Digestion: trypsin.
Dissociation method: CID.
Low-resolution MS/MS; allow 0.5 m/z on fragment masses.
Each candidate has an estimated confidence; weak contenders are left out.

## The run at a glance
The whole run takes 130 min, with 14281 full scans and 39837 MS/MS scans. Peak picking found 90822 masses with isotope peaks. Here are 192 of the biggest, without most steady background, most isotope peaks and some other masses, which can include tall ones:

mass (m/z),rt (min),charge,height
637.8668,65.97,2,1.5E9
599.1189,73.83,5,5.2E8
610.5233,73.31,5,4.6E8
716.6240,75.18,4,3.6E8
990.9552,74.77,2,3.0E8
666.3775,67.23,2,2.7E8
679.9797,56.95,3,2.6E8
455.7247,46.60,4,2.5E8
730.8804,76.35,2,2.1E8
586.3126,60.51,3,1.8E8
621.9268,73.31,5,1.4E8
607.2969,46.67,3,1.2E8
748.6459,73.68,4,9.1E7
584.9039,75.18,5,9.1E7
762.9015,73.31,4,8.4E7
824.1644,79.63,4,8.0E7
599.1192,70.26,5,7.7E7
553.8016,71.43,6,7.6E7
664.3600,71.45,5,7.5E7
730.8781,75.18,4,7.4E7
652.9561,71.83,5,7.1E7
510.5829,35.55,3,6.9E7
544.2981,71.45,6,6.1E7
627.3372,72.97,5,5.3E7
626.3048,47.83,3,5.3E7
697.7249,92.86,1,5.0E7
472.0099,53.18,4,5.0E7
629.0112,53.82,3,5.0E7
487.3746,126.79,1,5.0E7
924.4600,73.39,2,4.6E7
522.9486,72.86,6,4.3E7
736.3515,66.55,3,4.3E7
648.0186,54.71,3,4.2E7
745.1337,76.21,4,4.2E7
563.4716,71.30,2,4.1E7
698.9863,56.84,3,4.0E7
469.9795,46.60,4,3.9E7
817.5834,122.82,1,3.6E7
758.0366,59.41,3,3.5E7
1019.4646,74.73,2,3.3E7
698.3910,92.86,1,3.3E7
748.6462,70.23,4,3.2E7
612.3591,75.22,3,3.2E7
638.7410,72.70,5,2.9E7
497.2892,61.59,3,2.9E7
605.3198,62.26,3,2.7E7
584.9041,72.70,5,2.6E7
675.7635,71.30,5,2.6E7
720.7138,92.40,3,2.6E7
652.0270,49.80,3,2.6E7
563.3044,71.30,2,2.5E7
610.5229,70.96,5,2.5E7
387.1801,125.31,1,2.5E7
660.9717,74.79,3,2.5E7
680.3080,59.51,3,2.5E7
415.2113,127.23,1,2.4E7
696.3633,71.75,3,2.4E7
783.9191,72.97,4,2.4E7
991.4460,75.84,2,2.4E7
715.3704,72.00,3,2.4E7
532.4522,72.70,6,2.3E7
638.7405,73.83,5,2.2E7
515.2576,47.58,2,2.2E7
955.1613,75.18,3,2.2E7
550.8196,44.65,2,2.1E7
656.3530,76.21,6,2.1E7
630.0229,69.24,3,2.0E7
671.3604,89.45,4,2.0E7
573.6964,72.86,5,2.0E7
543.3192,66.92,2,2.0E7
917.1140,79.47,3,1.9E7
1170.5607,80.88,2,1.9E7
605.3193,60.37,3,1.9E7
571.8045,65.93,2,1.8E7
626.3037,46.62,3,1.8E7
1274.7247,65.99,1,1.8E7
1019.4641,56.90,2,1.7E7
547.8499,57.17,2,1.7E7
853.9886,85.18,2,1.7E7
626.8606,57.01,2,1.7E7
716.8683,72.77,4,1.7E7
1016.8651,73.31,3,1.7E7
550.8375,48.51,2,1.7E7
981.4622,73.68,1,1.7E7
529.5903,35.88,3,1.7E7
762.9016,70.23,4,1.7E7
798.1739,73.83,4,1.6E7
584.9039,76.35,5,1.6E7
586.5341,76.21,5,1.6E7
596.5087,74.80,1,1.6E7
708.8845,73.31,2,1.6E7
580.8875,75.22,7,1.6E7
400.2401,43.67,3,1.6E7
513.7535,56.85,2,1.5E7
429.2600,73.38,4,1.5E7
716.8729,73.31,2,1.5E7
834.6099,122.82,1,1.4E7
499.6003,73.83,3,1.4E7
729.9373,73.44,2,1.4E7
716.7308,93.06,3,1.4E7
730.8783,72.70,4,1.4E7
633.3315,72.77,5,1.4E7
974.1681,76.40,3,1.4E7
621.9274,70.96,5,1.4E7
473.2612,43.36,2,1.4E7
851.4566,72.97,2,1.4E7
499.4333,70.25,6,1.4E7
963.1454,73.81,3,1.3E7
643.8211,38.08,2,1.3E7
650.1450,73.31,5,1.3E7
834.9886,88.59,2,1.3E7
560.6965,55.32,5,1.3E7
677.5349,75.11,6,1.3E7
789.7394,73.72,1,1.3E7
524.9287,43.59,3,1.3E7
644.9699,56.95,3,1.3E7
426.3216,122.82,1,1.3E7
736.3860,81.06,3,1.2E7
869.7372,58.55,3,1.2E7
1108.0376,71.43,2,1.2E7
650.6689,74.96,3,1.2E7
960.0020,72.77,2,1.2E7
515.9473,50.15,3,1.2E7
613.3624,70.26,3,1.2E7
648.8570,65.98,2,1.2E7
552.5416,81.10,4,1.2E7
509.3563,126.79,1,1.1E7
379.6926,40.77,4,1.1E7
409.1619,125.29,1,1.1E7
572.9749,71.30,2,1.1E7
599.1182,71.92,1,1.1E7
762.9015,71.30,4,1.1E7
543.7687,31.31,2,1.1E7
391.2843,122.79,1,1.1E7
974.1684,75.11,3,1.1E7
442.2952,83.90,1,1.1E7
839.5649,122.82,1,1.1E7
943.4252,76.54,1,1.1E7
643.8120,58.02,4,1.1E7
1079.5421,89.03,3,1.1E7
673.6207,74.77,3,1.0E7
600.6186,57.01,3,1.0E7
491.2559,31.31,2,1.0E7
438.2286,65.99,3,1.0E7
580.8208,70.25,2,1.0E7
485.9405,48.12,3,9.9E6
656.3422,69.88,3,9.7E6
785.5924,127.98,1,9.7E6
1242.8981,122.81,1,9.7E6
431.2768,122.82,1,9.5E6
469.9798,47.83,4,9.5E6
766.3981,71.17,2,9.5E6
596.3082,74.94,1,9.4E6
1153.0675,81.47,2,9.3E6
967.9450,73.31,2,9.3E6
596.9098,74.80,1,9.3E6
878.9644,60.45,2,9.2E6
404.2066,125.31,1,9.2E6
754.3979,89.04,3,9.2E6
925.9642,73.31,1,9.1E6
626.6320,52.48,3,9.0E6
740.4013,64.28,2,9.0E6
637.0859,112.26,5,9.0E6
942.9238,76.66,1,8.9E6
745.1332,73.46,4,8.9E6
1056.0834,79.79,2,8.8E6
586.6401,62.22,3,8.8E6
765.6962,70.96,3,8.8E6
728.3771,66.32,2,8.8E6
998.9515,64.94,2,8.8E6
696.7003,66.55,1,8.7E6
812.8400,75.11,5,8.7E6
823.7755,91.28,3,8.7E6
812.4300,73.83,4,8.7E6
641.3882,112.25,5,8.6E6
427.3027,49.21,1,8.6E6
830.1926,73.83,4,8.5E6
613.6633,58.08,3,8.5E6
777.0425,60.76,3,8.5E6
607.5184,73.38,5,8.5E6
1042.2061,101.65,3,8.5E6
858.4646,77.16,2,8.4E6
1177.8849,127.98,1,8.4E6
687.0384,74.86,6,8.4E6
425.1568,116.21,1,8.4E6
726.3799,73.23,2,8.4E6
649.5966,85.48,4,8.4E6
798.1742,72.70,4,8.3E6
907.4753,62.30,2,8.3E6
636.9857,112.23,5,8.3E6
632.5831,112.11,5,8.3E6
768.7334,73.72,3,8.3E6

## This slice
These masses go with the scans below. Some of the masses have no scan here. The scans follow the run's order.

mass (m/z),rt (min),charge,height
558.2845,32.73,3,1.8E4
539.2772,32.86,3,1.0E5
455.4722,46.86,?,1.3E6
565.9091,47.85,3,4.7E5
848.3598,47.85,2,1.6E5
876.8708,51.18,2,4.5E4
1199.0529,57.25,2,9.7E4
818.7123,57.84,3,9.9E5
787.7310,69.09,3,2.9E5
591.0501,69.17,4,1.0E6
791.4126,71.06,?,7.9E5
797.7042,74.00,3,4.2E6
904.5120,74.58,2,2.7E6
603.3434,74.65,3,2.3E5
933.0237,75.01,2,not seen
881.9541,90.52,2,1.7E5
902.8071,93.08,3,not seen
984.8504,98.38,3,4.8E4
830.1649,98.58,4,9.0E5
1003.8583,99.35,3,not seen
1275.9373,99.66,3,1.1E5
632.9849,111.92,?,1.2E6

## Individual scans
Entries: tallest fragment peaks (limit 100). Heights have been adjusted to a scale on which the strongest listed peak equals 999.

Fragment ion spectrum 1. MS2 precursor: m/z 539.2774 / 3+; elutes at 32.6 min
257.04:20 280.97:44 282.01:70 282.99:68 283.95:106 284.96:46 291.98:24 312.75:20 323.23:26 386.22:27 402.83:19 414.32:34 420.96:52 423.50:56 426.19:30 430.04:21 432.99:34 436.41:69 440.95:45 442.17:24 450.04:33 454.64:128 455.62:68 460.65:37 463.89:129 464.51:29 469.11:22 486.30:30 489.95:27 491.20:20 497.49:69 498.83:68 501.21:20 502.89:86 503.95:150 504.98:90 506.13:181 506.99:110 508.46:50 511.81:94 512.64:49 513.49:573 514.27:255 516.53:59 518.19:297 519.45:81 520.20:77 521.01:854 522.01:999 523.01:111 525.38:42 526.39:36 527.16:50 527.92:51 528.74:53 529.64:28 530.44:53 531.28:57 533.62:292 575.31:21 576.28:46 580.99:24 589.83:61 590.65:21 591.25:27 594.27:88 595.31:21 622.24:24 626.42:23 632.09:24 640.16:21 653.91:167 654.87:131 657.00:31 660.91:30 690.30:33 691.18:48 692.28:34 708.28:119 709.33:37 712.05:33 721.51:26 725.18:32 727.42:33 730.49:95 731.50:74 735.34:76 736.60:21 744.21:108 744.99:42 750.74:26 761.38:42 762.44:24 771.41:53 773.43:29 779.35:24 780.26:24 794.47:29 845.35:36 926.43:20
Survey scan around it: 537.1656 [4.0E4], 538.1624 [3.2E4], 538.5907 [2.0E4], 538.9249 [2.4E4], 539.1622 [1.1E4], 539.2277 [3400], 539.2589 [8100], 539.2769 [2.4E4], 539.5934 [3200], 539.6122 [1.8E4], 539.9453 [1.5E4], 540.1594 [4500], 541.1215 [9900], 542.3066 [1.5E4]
Assignments:
y_5 594.27
y_6 708.28
y_7 845.35
y_12²⁺ 730.49
b_6 771.41
b_7²⁺ 454.64
b_8²⁺ 511.81
b_11²⁺ 653.91
b_8-H2O²⁺ 502.89
y_5+i 595.31
y_6+i 709.33
Candidates:
1. RPPLC(cam)FHNGVQYK 0.99

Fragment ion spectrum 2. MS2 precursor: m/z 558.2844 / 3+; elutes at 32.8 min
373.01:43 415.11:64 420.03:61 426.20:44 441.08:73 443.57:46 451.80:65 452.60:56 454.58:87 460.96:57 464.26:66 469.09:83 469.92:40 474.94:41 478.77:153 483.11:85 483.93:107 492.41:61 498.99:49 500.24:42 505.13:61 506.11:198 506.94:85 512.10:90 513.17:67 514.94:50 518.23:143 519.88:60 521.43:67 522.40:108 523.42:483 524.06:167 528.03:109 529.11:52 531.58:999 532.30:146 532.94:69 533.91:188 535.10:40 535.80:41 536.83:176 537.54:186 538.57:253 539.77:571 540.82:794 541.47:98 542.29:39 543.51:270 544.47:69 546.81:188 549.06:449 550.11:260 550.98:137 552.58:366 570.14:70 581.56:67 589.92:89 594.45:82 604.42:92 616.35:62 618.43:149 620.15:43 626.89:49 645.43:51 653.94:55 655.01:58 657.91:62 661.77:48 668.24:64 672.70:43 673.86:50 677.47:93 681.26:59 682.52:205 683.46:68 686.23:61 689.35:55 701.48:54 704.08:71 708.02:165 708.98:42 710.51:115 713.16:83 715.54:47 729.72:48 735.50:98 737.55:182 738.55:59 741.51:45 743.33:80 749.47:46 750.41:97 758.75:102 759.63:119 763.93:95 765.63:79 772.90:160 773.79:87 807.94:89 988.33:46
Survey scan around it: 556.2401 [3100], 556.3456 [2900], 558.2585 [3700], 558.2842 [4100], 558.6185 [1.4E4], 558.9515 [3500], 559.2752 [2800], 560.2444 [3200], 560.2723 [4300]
Against scan 1, the neutral mass is about 57.02 Da heavier. Shared peaks include scan 1's y_6. Moved by the same mass, divided by the ion's charge: that scan's b_7²⁺ to 483.11, y_12²⁺ to 758.75.
Assignments:
y_6 708.02
y_12²⁺ 758.75
b_7²⁺ 483.11
b_8²⁺ 539.77
b_10²⁺ 618.43
b_12²⁺ 763.93
y_6+i 708.98
Candidates:
1. RPPLC(cam)FH(cam)NGVQYK 0.60
2. (cam)-RPPLC(cam)FHNGVQYK 0.15
3. anything else 0.25

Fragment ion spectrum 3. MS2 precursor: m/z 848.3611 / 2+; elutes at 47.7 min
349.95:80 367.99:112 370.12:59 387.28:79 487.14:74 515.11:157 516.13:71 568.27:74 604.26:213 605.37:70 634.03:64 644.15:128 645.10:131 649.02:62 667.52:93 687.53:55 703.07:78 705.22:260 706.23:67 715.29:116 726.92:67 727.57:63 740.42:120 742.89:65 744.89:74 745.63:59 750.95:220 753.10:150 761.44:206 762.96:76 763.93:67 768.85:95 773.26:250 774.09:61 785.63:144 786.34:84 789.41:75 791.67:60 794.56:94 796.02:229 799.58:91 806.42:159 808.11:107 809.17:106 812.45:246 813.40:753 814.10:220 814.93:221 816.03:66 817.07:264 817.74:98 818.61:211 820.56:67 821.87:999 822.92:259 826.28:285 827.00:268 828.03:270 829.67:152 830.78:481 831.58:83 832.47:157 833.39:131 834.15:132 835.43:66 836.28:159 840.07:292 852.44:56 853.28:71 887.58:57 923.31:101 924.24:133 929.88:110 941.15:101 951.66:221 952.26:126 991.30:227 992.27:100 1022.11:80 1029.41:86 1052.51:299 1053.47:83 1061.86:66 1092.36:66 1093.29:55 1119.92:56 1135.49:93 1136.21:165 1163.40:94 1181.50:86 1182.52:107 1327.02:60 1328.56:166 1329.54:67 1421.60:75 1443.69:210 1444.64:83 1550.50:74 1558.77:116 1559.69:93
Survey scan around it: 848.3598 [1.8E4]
Assignments:
y_5 604.26
y_6 705.22
y_7 852.44
y_8 923.31
y_9 1052.51
y_10 1181.50
y_11 1328.56
y_12 1443.69
y_13 1558.77
b_3 367.99
b_4 515.11
b_5 644.15
b_6 773.26
b_8 991.30
b_9 1092.36
b_10 1163.40
y_7-NH3 835.43
b_3-H2O 349.95
b_7-H2O 826.28
a_4 487.14
y_5+i 605.37
y_6+i 706.23
b_6+i 774.09
b_8+i 992.27
y_9+i 1053.47
b_9+i 1093.29
y_11+i 1329.54
y_12+i 1444.64
y_13+i 1559.69
Candidates:
1. HDDFEEAFTAQEEK 0.99

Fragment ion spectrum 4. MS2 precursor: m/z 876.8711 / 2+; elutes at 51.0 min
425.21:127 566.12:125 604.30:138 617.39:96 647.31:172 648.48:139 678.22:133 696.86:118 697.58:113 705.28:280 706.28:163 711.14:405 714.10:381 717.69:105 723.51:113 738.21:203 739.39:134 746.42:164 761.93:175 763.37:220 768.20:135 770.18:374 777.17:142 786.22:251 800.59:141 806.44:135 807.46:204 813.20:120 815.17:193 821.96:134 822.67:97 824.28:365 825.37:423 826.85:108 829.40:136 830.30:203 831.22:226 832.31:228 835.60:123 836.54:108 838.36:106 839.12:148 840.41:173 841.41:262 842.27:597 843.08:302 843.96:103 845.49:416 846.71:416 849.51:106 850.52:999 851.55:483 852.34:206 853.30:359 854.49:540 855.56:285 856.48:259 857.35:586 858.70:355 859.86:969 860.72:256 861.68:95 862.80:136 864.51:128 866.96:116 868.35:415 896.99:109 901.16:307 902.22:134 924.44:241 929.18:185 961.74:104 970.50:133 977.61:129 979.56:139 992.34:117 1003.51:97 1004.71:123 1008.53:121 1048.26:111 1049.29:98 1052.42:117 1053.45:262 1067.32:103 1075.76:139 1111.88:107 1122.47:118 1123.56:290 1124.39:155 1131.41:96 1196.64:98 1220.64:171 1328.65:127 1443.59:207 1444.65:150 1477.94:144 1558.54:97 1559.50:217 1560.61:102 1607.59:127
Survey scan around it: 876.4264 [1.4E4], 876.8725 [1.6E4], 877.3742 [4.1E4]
Assignments:
y_5 604.30
y_6 705.28
y_9 1052.42
y_11 1328.65
y_12 1443.59
y_13 1558.54
b_3 425.21
b_6 830.30
b_7 901.16
b_8 1048.26
b_10 1220.64
b_9-H2O 1131.41
precursor-H2O²⁺ 868.35
y_6+i 706.28
b_7+i 902.22
y_12+i 1444.65
Candidates:
1. (cam)-HDDFEEAFTAQEEK 0.30
2. H(cam)DDFEEAFTAQEEK 0.10
3. anything else 0.60

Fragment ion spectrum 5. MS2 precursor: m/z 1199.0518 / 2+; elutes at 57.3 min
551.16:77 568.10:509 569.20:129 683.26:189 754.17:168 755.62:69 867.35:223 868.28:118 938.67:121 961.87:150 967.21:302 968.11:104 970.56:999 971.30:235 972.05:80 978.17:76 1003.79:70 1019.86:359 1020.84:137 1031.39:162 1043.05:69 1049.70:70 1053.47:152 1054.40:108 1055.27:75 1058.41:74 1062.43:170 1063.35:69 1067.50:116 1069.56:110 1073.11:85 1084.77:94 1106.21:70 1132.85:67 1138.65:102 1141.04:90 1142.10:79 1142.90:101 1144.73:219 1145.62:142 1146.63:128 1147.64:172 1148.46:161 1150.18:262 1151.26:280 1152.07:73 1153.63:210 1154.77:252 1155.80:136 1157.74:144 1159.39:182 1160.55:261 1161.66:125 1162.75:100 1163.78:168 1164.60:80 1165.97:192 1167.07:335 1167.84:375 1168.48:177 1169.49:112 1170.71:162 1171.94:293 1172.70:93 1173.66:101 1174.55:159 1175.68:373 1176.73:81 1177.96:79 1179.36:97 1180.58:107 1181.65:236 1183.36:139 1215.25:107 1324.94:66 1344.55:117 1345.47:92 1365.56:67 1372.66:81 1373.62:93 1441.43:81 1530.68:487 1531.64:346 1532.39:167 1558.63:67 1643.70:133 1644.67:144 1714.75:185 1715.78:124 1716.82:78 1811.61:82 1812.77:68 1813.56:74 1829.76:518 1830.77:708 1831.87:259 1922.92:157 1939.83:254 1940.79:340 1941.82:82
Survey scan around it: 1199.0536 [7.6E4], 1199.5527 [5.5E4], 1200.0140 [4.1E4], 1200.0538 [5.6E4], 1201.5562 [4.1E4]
Assignments:
y_4 568.10
y_5 683.26
y_6 754.17
y_7 867.35
y_9 1053.47
y_16 1939.83
y_16²⁺ 970.56
y_18²⁺ 1062.43
b_9 1067.50
b_10 1181.65
b_11 1344.55
b_13 1530.68
b_14 1643.70
b_15 1714.75
b_16 1829.76
y_4-NH3 551.16
b_9-H2O 1049.70
a_12 1373.62
y_4+i 569.20
y_7+i 868.28
y_9+i 1054.40
b_11+i 1345.47
b_13+i 1531.64
b_14+i 1644.67
b_15+i 1715.78
b_16+i 1830.77
y_16+i 1940.79
Candidates:
1. LC(cam)AIPNLRENYGELADC(cam)C(cam)TK 0.99

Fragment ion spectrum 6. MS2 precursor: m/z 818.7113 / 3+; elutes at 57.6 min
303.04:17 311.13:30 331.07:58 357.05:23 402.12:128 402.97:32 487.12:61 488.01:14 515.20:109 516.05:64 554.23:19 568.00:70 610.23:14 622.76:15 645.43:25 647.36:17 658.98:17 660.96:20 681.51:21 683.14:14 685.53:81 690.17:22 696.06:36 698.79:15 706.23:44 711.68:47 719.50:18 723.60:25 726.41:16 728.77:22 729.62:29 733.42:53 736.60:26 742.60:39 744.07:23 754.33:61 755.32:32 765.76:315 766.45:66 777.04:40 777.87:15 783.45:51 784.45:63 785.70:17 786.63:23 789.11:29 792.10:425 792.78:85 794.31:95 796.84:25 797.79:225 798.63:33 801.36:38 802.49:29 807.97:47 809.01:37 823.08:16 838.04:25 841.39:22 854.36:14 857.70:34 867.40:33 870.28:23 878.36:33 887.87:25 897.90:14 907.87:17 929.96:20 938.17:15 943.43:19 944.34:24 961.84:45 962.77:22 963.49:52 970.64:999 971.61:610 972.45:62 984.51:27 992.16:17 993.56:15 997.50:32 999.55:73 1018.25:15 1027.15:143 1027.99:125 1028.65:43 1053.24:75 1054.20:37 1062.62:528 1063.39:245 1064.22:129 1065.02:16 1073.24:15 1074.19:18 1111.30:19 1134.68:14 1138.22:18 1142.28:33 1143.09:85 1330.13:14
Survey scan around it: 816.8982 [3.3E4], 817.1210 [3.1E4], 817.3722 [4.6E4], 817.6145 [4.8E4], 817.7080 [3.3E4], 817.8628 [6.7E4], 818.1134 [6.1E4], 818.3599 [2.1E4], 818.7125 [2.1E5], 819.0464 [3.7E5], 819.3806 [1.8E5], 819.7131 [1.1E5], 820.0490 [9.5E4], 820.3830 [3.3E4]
Against scan 5, the neutral mass is about 57.02 Da heavier. Shared peaks include scan 5's y_6, y_7, y_16²⁺ and y_18²⁺.
Assignments:
y_6 754.33
y_7 867.40
y_16²⁺ 970.64
y_17²⁺ 1027.15
y_18²⁺ 1062.62
b_2 331.07
b_3 402.12
b_4 515.20
b_13²⁺ 794.31
b_3+i 402.97
y_6+i 755.32
Candidates:
1. (cam)-LC(cam)AIPNLRENYGELADC(cam)C(cam)TK 0.90

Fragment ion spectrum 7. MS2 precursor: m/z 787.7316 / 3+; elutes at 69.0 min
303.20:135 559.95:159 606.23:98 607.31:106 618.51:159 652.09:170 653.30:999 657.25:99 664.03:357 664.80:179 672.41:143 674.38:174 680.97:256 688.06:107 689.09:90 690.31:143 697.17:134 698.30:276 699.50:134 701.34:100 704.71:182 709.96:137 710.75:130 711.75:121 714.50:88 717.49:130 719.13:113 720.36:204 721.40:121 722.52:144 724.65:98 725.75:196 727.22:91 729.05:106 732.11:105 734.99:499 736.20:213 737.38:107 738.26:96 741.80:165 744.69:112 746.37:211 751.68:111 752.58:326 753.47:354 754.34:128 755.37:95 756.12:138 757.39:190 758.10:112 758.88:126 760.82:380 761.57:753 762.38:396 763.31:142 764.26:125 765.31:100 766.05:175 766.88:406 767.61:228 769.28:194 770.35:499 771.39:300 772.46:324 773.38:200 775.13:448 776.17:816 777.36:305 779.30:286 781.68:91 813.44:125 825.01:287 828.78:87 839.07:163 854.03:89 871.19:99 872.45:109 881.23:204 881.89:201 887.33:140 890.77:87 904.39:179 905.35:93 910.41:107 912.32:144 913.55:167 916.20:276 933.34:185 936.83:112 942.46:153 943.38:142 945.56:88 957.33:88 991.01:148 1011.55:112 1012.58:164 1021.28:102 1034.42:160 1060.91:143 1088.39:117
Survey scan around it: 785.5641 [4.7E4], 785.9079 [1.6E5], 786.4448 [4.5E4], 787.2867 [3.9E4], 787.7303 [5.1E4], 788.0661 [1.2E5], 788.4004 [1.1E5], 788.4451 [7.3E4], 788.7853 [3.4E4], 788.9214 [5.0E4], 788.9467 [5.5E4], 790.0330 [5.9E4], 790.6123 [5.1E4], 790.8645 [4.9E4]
Assignments:
y_2 303.20
y_5 606.23
y_7 776.17
y_8 904.39
y_10²⁺ 559.95
b_8 942.46
b_11-H2O²⁺ 664.03
y_7+i 777.36
y_8+i 905.35
Candidates:
1. QRTELNEAWDTLQGLTSDRK 0.90

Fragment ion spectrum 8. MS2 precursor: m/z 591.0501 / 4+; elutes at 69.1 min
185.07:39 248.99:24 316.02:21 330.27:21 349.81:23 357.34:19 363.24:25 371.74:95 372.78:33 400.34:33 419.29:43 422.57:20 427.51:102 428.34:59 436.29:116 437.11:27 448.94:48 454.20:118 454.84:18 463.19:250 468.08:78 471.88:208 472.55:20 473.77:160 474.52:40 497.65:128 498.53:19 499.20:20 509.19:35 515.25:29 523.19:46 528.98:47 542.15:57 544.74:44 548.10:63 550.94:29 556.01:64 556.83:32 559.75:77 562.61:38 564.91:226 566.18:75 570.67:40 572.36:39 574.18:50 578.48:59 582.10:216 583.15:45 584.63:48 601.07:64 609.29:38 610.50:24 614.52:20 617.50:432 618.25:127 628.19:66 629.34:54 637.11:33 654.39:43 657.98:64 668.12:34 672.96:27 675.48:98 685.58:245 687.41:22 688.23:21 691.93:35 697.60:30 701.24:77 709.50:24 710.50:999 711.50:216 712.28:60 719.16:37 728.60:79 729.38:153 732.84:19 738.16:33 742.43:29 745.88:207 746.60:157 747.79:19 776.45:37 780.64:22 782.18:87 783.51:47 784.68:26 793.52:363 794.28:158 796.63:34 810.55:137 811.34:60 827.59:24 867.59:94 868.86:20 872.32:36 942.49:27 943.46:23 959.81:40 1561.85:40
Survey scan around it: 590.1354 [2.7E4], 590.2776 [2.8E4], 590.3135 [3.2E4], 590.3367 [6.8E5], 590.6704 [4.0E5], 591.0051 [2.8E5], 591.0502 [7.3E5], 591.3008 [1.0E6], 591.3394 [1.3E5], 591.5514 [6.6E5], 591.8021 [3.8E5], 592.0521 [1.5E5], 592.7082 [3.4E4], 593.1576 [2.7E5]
Assignments:
y_7 776.45
y_11²⁺ 617.50
y_12²⁺ 710.50
y_13²⁺ 745.88
y_13³⁺ 497.65
y_14²⁺ 810.55
y_15²⁺ 867.59
b_4 515.25
b_5 628.19
b_6 742.43
b_6²⁺ 371.74
b_7²⁺ 436.29
b_8 942.49
b_8²⁺ 471.88
b_9²⁺ 564.91
b_11²⁺ 672.96
b_12²⁺ 729.38
b_13²⁺ 793.52
Candidates:
1. QRTELNEAWDTLQGLTSDRK 0.99

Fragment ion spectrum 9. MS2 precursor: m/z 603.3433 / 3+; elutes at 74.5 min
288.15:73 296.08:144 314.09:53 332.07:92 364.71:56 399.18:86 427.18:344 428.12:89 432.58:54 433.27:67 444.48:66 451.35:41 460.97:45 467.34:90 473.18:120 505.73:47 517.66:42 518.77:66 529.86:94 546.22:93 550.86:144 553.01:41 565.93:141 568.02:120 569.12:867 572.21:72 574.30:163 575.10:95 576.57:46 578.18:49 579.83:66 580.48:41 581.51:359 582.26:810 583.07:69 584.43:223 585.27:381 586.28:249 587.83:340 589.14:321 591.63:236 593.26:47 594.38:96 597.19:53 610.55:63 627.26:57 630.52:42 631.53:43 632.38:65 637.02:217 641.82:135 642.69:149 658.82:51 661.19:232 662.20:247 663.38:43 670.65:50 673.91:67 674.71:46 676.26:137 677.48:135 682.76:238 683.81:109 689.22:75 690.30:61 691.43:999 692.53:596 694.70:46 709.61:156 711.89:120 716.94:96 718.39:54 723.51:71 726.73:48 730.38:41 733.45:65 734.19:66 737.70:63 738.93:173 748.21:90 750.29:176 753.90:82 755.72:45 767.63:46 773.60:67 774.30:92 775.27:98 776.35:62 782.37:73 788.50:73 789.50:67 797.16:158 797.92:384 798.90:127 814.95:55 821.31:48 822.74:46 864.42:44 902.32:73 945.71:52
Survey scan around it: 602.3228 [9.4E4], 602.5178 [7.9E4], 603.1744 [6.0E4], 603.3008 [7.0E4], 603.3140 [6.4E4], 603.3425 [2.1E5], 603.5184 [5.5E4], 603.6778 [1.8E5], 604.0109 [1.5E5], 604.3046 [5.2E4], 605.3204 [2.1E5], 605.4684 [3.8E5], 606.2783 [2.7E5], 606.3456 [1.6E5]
Assignments:
y_3 332.07
y_4 433.27
y_5 546.22
y_6 661.19
y_7 774.30
y_9²⁺ 473.18
y_10²⁺ 529.86
y_11²⁺ 594.38
y_12²⁺ 642.69
y_13²⁺ 691.43
y_14²⁺ 748.21
y_15²⁺ 797.92
b_4 427.18
b_7 750.29
b_11²⁺ 574.30
b_3-H2O 296.08
b_14²⁺ or y_14-H2O²⁺ 738.93
b_4+i 428.12
Candidates:
1. LTVLPPELGNLDLTGQK 0.99

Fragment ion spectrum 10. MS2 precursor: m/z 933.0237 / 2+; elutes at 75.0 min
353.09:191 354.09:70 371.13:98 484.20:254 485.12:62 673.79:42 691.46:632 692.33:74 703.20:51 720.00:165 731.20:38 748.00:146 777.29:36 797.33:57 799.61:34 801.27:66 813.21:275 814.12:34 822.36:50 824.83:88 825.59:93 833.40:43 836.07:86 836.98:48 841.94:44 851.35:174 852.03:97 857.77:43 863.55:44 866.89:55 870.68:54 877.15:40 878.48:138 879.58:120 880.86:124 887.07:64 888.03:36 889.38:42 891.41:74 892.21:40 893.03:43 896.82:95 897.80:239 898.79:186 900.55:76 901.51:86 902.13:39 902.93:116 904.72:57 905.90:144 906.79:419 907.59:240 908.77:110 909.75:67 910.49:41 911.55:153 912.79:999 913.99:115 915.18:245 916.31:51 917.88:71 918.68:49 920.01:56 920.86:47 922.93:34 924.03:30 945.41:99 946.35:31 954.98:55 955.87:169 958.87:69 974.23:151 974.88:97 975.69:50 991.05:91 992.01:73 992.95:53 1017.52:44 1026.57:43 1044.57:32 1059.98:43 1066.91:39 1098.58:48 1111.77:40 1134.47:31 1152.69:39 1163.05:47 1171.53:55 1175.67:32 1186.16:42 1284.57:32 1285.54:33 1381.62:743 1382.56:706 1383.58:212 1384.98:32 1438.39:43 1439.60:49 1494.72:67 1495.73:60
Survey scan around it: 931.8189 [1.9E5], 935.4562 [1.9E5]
Assignments: none made
Candidates: not identified

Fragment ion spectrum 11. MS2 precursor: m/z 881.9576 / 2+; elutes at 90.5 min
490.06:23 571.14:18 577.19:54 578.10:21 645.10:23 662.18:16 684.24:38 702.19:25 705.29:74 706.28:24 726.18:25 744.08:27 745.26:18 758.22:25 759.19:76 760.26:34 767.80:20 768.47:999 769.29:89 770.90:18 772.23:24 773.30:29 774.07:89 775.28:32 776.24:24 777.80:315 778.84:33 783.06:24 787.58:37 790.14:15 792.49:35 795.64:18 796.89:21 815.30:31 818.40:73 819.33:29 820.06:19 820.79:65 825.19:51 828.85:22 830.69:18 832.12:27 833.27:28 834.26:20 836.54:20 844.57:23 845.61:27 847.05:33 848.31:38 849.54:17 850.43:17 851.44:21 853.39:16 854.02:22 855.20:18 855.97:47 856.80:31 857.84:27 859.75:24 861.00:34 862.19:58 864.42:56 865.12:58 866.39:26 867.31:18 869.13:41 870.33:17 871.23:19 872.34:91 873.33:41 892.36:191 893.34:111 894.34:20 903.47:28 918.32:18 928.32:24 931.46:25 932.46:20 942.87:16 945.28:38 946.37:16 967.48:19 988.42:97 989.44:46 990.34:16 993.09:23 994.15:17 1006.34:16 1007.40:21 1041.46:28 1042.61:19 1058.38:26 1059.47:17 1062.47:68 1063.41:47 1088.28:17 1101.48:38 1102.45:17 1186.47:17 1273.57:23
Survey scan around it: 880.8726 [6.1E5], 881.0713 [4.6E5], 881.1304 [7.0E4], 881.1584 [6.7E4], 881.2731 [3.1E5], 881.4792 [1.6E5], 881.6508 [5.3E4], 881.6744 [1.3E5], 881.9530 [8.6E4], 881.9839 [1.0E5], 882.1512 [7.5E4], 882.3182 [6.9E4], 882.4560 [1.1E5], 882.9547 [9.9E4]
Assignments:
y_5 577.19
y_6 705.29
y_7 818.40
y_8 931.46
y_9 988.42
y_10 1101.48
b_7 775.28
b_10 1058.38
b_12 1273.57
y_5+i 578.10
y_6+i 706.28
y_7+i 819.33
y_9+i 989.44
b_10+i 1059.47
y_10+i 1102.45
Candidates:
1. (cam)-GSLDTMLGLLQSDLSR 0.25
2. GSLDTM(cam)LGLLQSDLSR 0.10
3. anything else 0.65

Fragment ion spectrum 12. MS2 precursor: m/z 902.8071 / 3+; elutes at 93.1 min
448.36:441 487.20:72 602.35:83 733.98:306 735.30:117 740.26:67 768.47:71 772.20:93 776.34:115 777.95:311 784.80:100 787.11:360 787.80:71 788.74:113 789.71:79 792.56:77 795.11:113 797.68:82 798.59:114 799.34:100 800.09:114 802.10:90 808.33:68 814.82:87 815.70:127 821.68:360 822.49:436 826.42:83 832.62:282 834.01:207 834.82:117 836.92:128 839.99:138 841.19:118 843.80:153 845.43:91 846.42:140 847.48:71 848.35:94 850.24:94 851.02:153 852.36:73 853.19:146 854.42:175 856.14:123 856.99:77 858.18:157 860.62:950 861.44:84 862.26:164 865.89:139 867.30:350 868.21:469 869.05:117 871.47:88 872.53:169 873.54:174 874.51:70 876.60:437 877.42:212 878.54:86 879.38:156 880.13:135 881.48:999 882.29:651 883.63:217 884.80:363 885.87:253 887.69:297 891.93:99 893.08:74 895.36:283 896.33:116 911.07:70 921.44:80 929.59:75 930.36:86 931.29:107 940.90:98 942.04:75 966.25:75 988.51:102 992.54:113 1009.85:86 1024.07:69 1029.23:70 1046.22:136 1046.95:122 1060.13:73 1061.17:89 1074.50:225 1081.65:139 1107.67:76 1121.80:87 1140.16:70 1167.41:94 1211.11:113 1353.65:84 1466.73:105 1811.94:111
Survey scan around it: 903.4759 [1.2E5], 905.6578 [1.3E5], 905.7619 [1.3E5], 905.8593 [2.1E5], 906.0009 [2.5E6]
Assignments:
y_4 487.20
y_5 602.35
y_7 798.59
y_8 895.36
y_8²⁺ 448.36
y_14²⁺ 848.35
y_22³⁺ 846.42
b_12 1466.73
b_12²⁺ 733.98
b_14²⁺ 856.14
b_15 1811.94
y_10-H2O 1107.67
y_12 or b_11 1353.65
y_8+i 896.33
Candidates:
1. (cam)-LVALLDTLDRWIDETPPVDQPSR 0.30
2. anything else 0.70

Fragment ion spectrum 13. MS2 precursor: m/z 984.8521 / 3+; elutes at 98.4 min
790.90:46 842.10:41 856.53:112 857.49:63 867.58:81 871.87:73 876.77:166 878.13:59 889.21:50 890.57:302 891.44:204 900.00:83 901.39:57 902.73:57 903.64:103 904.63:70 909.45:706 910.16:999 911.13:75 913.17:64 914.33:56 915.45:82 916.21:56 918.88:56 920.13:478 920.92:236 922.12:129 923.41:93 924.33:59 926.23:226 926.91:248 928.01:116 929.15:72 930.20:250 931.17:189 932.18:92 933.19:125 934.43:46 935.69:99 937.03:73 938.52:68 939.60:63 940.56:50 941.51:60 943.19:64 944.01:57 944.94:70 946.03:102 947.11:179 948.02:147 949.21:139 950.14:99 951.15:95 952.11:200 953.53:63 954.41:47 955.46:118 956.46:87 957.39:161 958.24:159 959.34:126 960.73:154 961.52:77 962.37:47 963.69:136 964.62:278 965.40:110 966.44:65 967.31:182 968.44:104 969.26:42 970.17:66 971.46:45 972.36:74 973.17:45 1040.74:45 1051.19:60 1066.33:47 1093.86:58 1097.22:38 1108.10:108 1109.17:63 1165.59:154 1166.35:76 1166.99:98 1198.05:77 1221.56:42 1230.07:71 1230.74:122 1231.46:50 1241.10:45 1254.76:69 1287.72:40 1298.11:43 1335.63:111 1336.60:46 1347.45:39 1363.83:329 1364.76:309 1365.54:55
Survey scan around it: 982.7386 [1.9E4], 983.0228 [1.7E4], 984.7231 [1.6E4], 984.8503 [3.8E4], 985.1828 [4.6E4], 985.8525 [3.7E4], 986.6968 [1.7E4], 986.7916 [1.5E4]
Assignments:
y_8 955.46
y_14²⁺ 856.53
y_15²⁺ 930.20
y_18²⁺ 1108.10
y_19²⁺ 1165.59
y_22³⁺ 890.57
y_23²⁺ 1363.83
y_23³⁺ 909.45
y_8+i 956.46
Candidates:
1. IIGPLEDNELFNQDDFHLLENIILK 0.90

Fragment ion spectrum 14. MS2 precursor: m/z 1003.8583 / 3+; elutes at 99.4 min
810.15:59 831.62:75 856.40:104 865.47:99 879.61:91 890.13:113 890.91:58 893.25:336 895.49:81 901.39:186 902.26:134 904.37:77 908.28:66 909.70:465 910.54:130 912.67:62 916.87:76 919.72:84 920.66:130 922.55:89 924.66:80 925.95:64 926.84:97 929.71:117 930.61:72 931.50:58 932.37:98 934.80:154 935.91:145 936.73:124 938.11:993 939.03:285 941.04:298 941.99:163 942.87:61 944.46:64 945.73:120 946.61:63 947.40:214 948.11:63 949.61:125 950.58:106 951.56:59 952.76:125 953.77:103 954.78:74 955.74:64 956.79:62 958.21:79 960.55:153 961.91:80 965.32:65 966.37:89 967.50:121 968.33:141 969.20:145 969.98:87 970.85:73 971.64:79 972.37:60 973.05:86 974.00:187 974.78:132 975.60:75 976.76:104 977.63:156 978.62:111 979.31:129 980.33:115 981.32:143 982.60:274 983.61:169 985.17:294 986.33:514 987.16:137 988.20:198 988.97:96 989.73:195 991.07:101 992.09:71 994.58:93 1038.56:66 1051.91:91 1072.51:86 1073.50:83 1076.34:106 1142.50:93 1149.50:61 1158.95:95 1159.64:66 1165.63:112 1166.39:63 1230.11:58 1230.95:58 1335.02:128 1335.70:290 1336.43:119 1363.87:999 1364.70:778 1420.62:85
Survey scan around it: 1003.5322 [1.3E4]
Assignments:
y_14²⁺ 856.40
y_16²⁺ 986.33
y_19²⁺ 1165.63
y_20²⁺ 1230.11
y_23²⁺ 1363.87
b_9 1038.56
y_23³⁺ or b_8 909.70
Candidates:
1. (cam)-IIGPLEDNELFNQDDFHLLENIILK 0.35
2. anything else 0.65

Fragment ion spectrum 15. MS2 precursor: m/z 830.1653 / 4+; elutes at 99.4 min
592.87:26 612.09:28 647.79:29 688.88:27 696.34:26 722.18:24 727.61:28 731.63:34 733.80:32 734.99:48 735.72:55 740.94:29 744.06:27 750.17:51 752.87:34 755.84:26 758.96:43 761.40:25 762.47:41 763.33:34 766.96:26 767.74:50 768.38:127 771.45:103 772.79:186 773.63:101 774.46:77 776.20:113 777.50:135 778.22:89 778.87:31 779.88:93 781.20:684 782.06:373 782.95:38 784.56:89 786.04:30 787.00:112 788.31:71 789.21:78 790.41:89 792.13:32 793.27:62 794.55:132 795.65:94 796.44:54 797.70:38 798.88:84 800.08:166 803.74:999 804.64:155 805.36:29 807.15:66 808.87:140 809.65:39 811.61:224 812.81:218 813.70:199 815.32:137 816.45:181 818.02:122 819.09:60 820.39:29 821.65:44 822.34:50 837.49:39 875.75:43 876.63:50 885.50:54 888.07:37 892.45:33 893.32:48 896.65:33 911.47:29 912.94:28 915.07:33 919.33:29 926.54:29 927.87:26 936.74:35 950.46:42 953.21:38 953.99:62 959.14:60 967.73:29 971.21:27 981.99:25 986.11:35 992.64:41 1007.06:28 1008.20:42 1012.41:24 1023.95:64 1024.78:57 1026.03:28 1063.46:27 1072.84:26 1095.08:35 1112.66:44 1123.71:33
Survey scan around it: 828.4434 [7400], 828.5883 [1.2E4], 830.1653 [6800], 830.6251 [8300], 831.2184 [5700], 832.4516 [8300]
Assignments: none made
Candidates: unknown

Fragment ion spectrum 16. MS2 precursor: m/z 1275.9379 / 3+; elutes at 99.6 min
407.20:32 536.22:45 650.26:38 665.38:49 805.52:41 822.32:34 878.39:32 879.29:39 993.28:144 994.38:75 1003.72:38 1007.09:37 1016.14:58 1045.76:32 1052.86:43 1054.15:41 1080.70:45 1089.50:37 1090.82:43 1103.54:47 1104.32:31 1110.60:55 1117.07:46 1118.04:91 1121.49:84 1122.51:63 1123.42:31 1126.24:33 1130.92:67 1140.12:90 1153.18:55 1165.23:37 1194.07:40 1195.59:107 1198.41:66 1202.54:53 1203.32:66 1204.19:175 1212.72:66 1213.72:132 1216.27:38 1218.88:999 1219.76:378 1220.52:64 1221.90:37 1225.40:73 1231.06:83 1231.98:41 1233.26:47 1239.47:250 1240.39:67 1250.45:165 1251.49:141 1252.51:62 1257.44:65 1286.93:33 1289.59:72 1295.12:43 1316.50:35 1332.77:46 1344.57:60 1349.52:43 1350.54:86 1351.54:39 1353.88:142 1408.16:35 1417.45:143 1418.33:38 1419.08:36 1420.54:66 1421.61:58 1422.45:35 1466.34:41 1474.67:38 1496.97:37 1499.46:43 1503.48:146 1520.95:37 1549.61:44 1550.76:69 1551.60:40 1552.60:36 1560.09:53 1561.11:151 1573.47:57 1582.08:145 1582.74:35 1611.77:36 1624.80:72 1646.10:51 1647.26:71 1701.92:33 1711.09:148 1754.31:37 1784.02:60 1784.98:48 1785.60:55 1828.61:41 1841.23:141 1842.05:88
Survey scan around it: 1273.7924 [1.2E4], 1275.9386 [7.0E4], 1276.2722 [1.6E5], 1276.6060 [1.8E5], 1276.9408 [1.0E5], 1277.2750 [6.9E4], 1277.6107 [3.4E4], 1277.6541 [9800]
Assignments:
y_3 407.20
y_4 536.22
y_7 878.39
y_9 1121.49
y_10 1250.45
y_11 1349.52
y_12 1420.54
y_13 1549.61
y_26²⁺ 1560.09
y_31³⁺ 1218.88
b_8 822.32
b_9 879.29
b_19²⁺ 1089.50
b_22²⁺ 1239.47
b_28²⁺ 1582.08
y_8 or b_10 993.28
y_23²⁺ or b_25²⁺ 1417.45
y_9+i 1122.51
y_10+i 1251.49
y_12+i 1421.61
Candidates:
1. ATPPQIVN(deam)GNHYC(cam)GDYELFVEAVEQDTLQEFLK 0.40
2. ATPPQIVNGN(deam)HYC(cam)GDYELFVEAVEQDTLQEFLK 0.25
3. ATPPQIVNGNHYC(cam)GDYELFVEAVEQDTLQ(deam)EFLK 0.20
4. anything else 0.15

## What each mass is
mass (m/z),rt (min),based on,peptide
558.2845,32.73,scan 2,RPPLC(cam)FH(cam)NGVQYK (uncertain)
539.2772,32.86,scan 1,RPPLC(cam)FHNGVQYK
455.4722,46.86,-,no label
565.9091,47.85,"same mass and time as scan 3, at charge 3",HDDFEEAFTAQEEK
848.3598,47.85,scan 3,HDDFEEAFTAQEEK
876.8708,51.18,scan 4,(cam)-HDDFEEAFTAQEEK (only a guess)
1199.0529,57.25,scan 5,LC(cam)AIPNLRENYGELADC(cam)C(cam)TK
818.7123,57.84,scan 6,(cam)-LC(cam)AIPNLRENYGELADC(cam)C(cam)TK
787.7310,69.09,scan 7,QRTELNEAWDTLQGLTSDRK
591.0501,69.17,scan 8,QRTELNEAWDTLQGLTSDRK
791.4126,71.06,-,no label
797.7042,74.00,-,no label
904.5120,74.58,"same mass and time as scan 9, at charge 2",LTVLPPELGNLDLTGQK
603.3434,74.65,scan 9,LTVLPPELGNLDLTGQK
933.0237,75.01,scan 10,no label
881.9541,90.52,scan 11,(cam)-GSLDTMLGLLQSDLSR (only a guess)
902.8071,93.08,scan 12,(cam)-LVALLDTLDRWIDETPPVDQPSR (only a guess)
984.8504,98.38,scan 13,IIGPLEDNELFNQDDFHLLENIILK
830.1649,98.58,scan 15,no label
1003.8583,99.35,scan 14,(cam)-IIGPLEDNELFNQDDFHLLENIILK (only a guess)
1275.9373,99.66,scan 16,ATPPQIVN(deam)GNHYC(cam)GDYELFVEAVEQDTLQEFLK (site uncertain)
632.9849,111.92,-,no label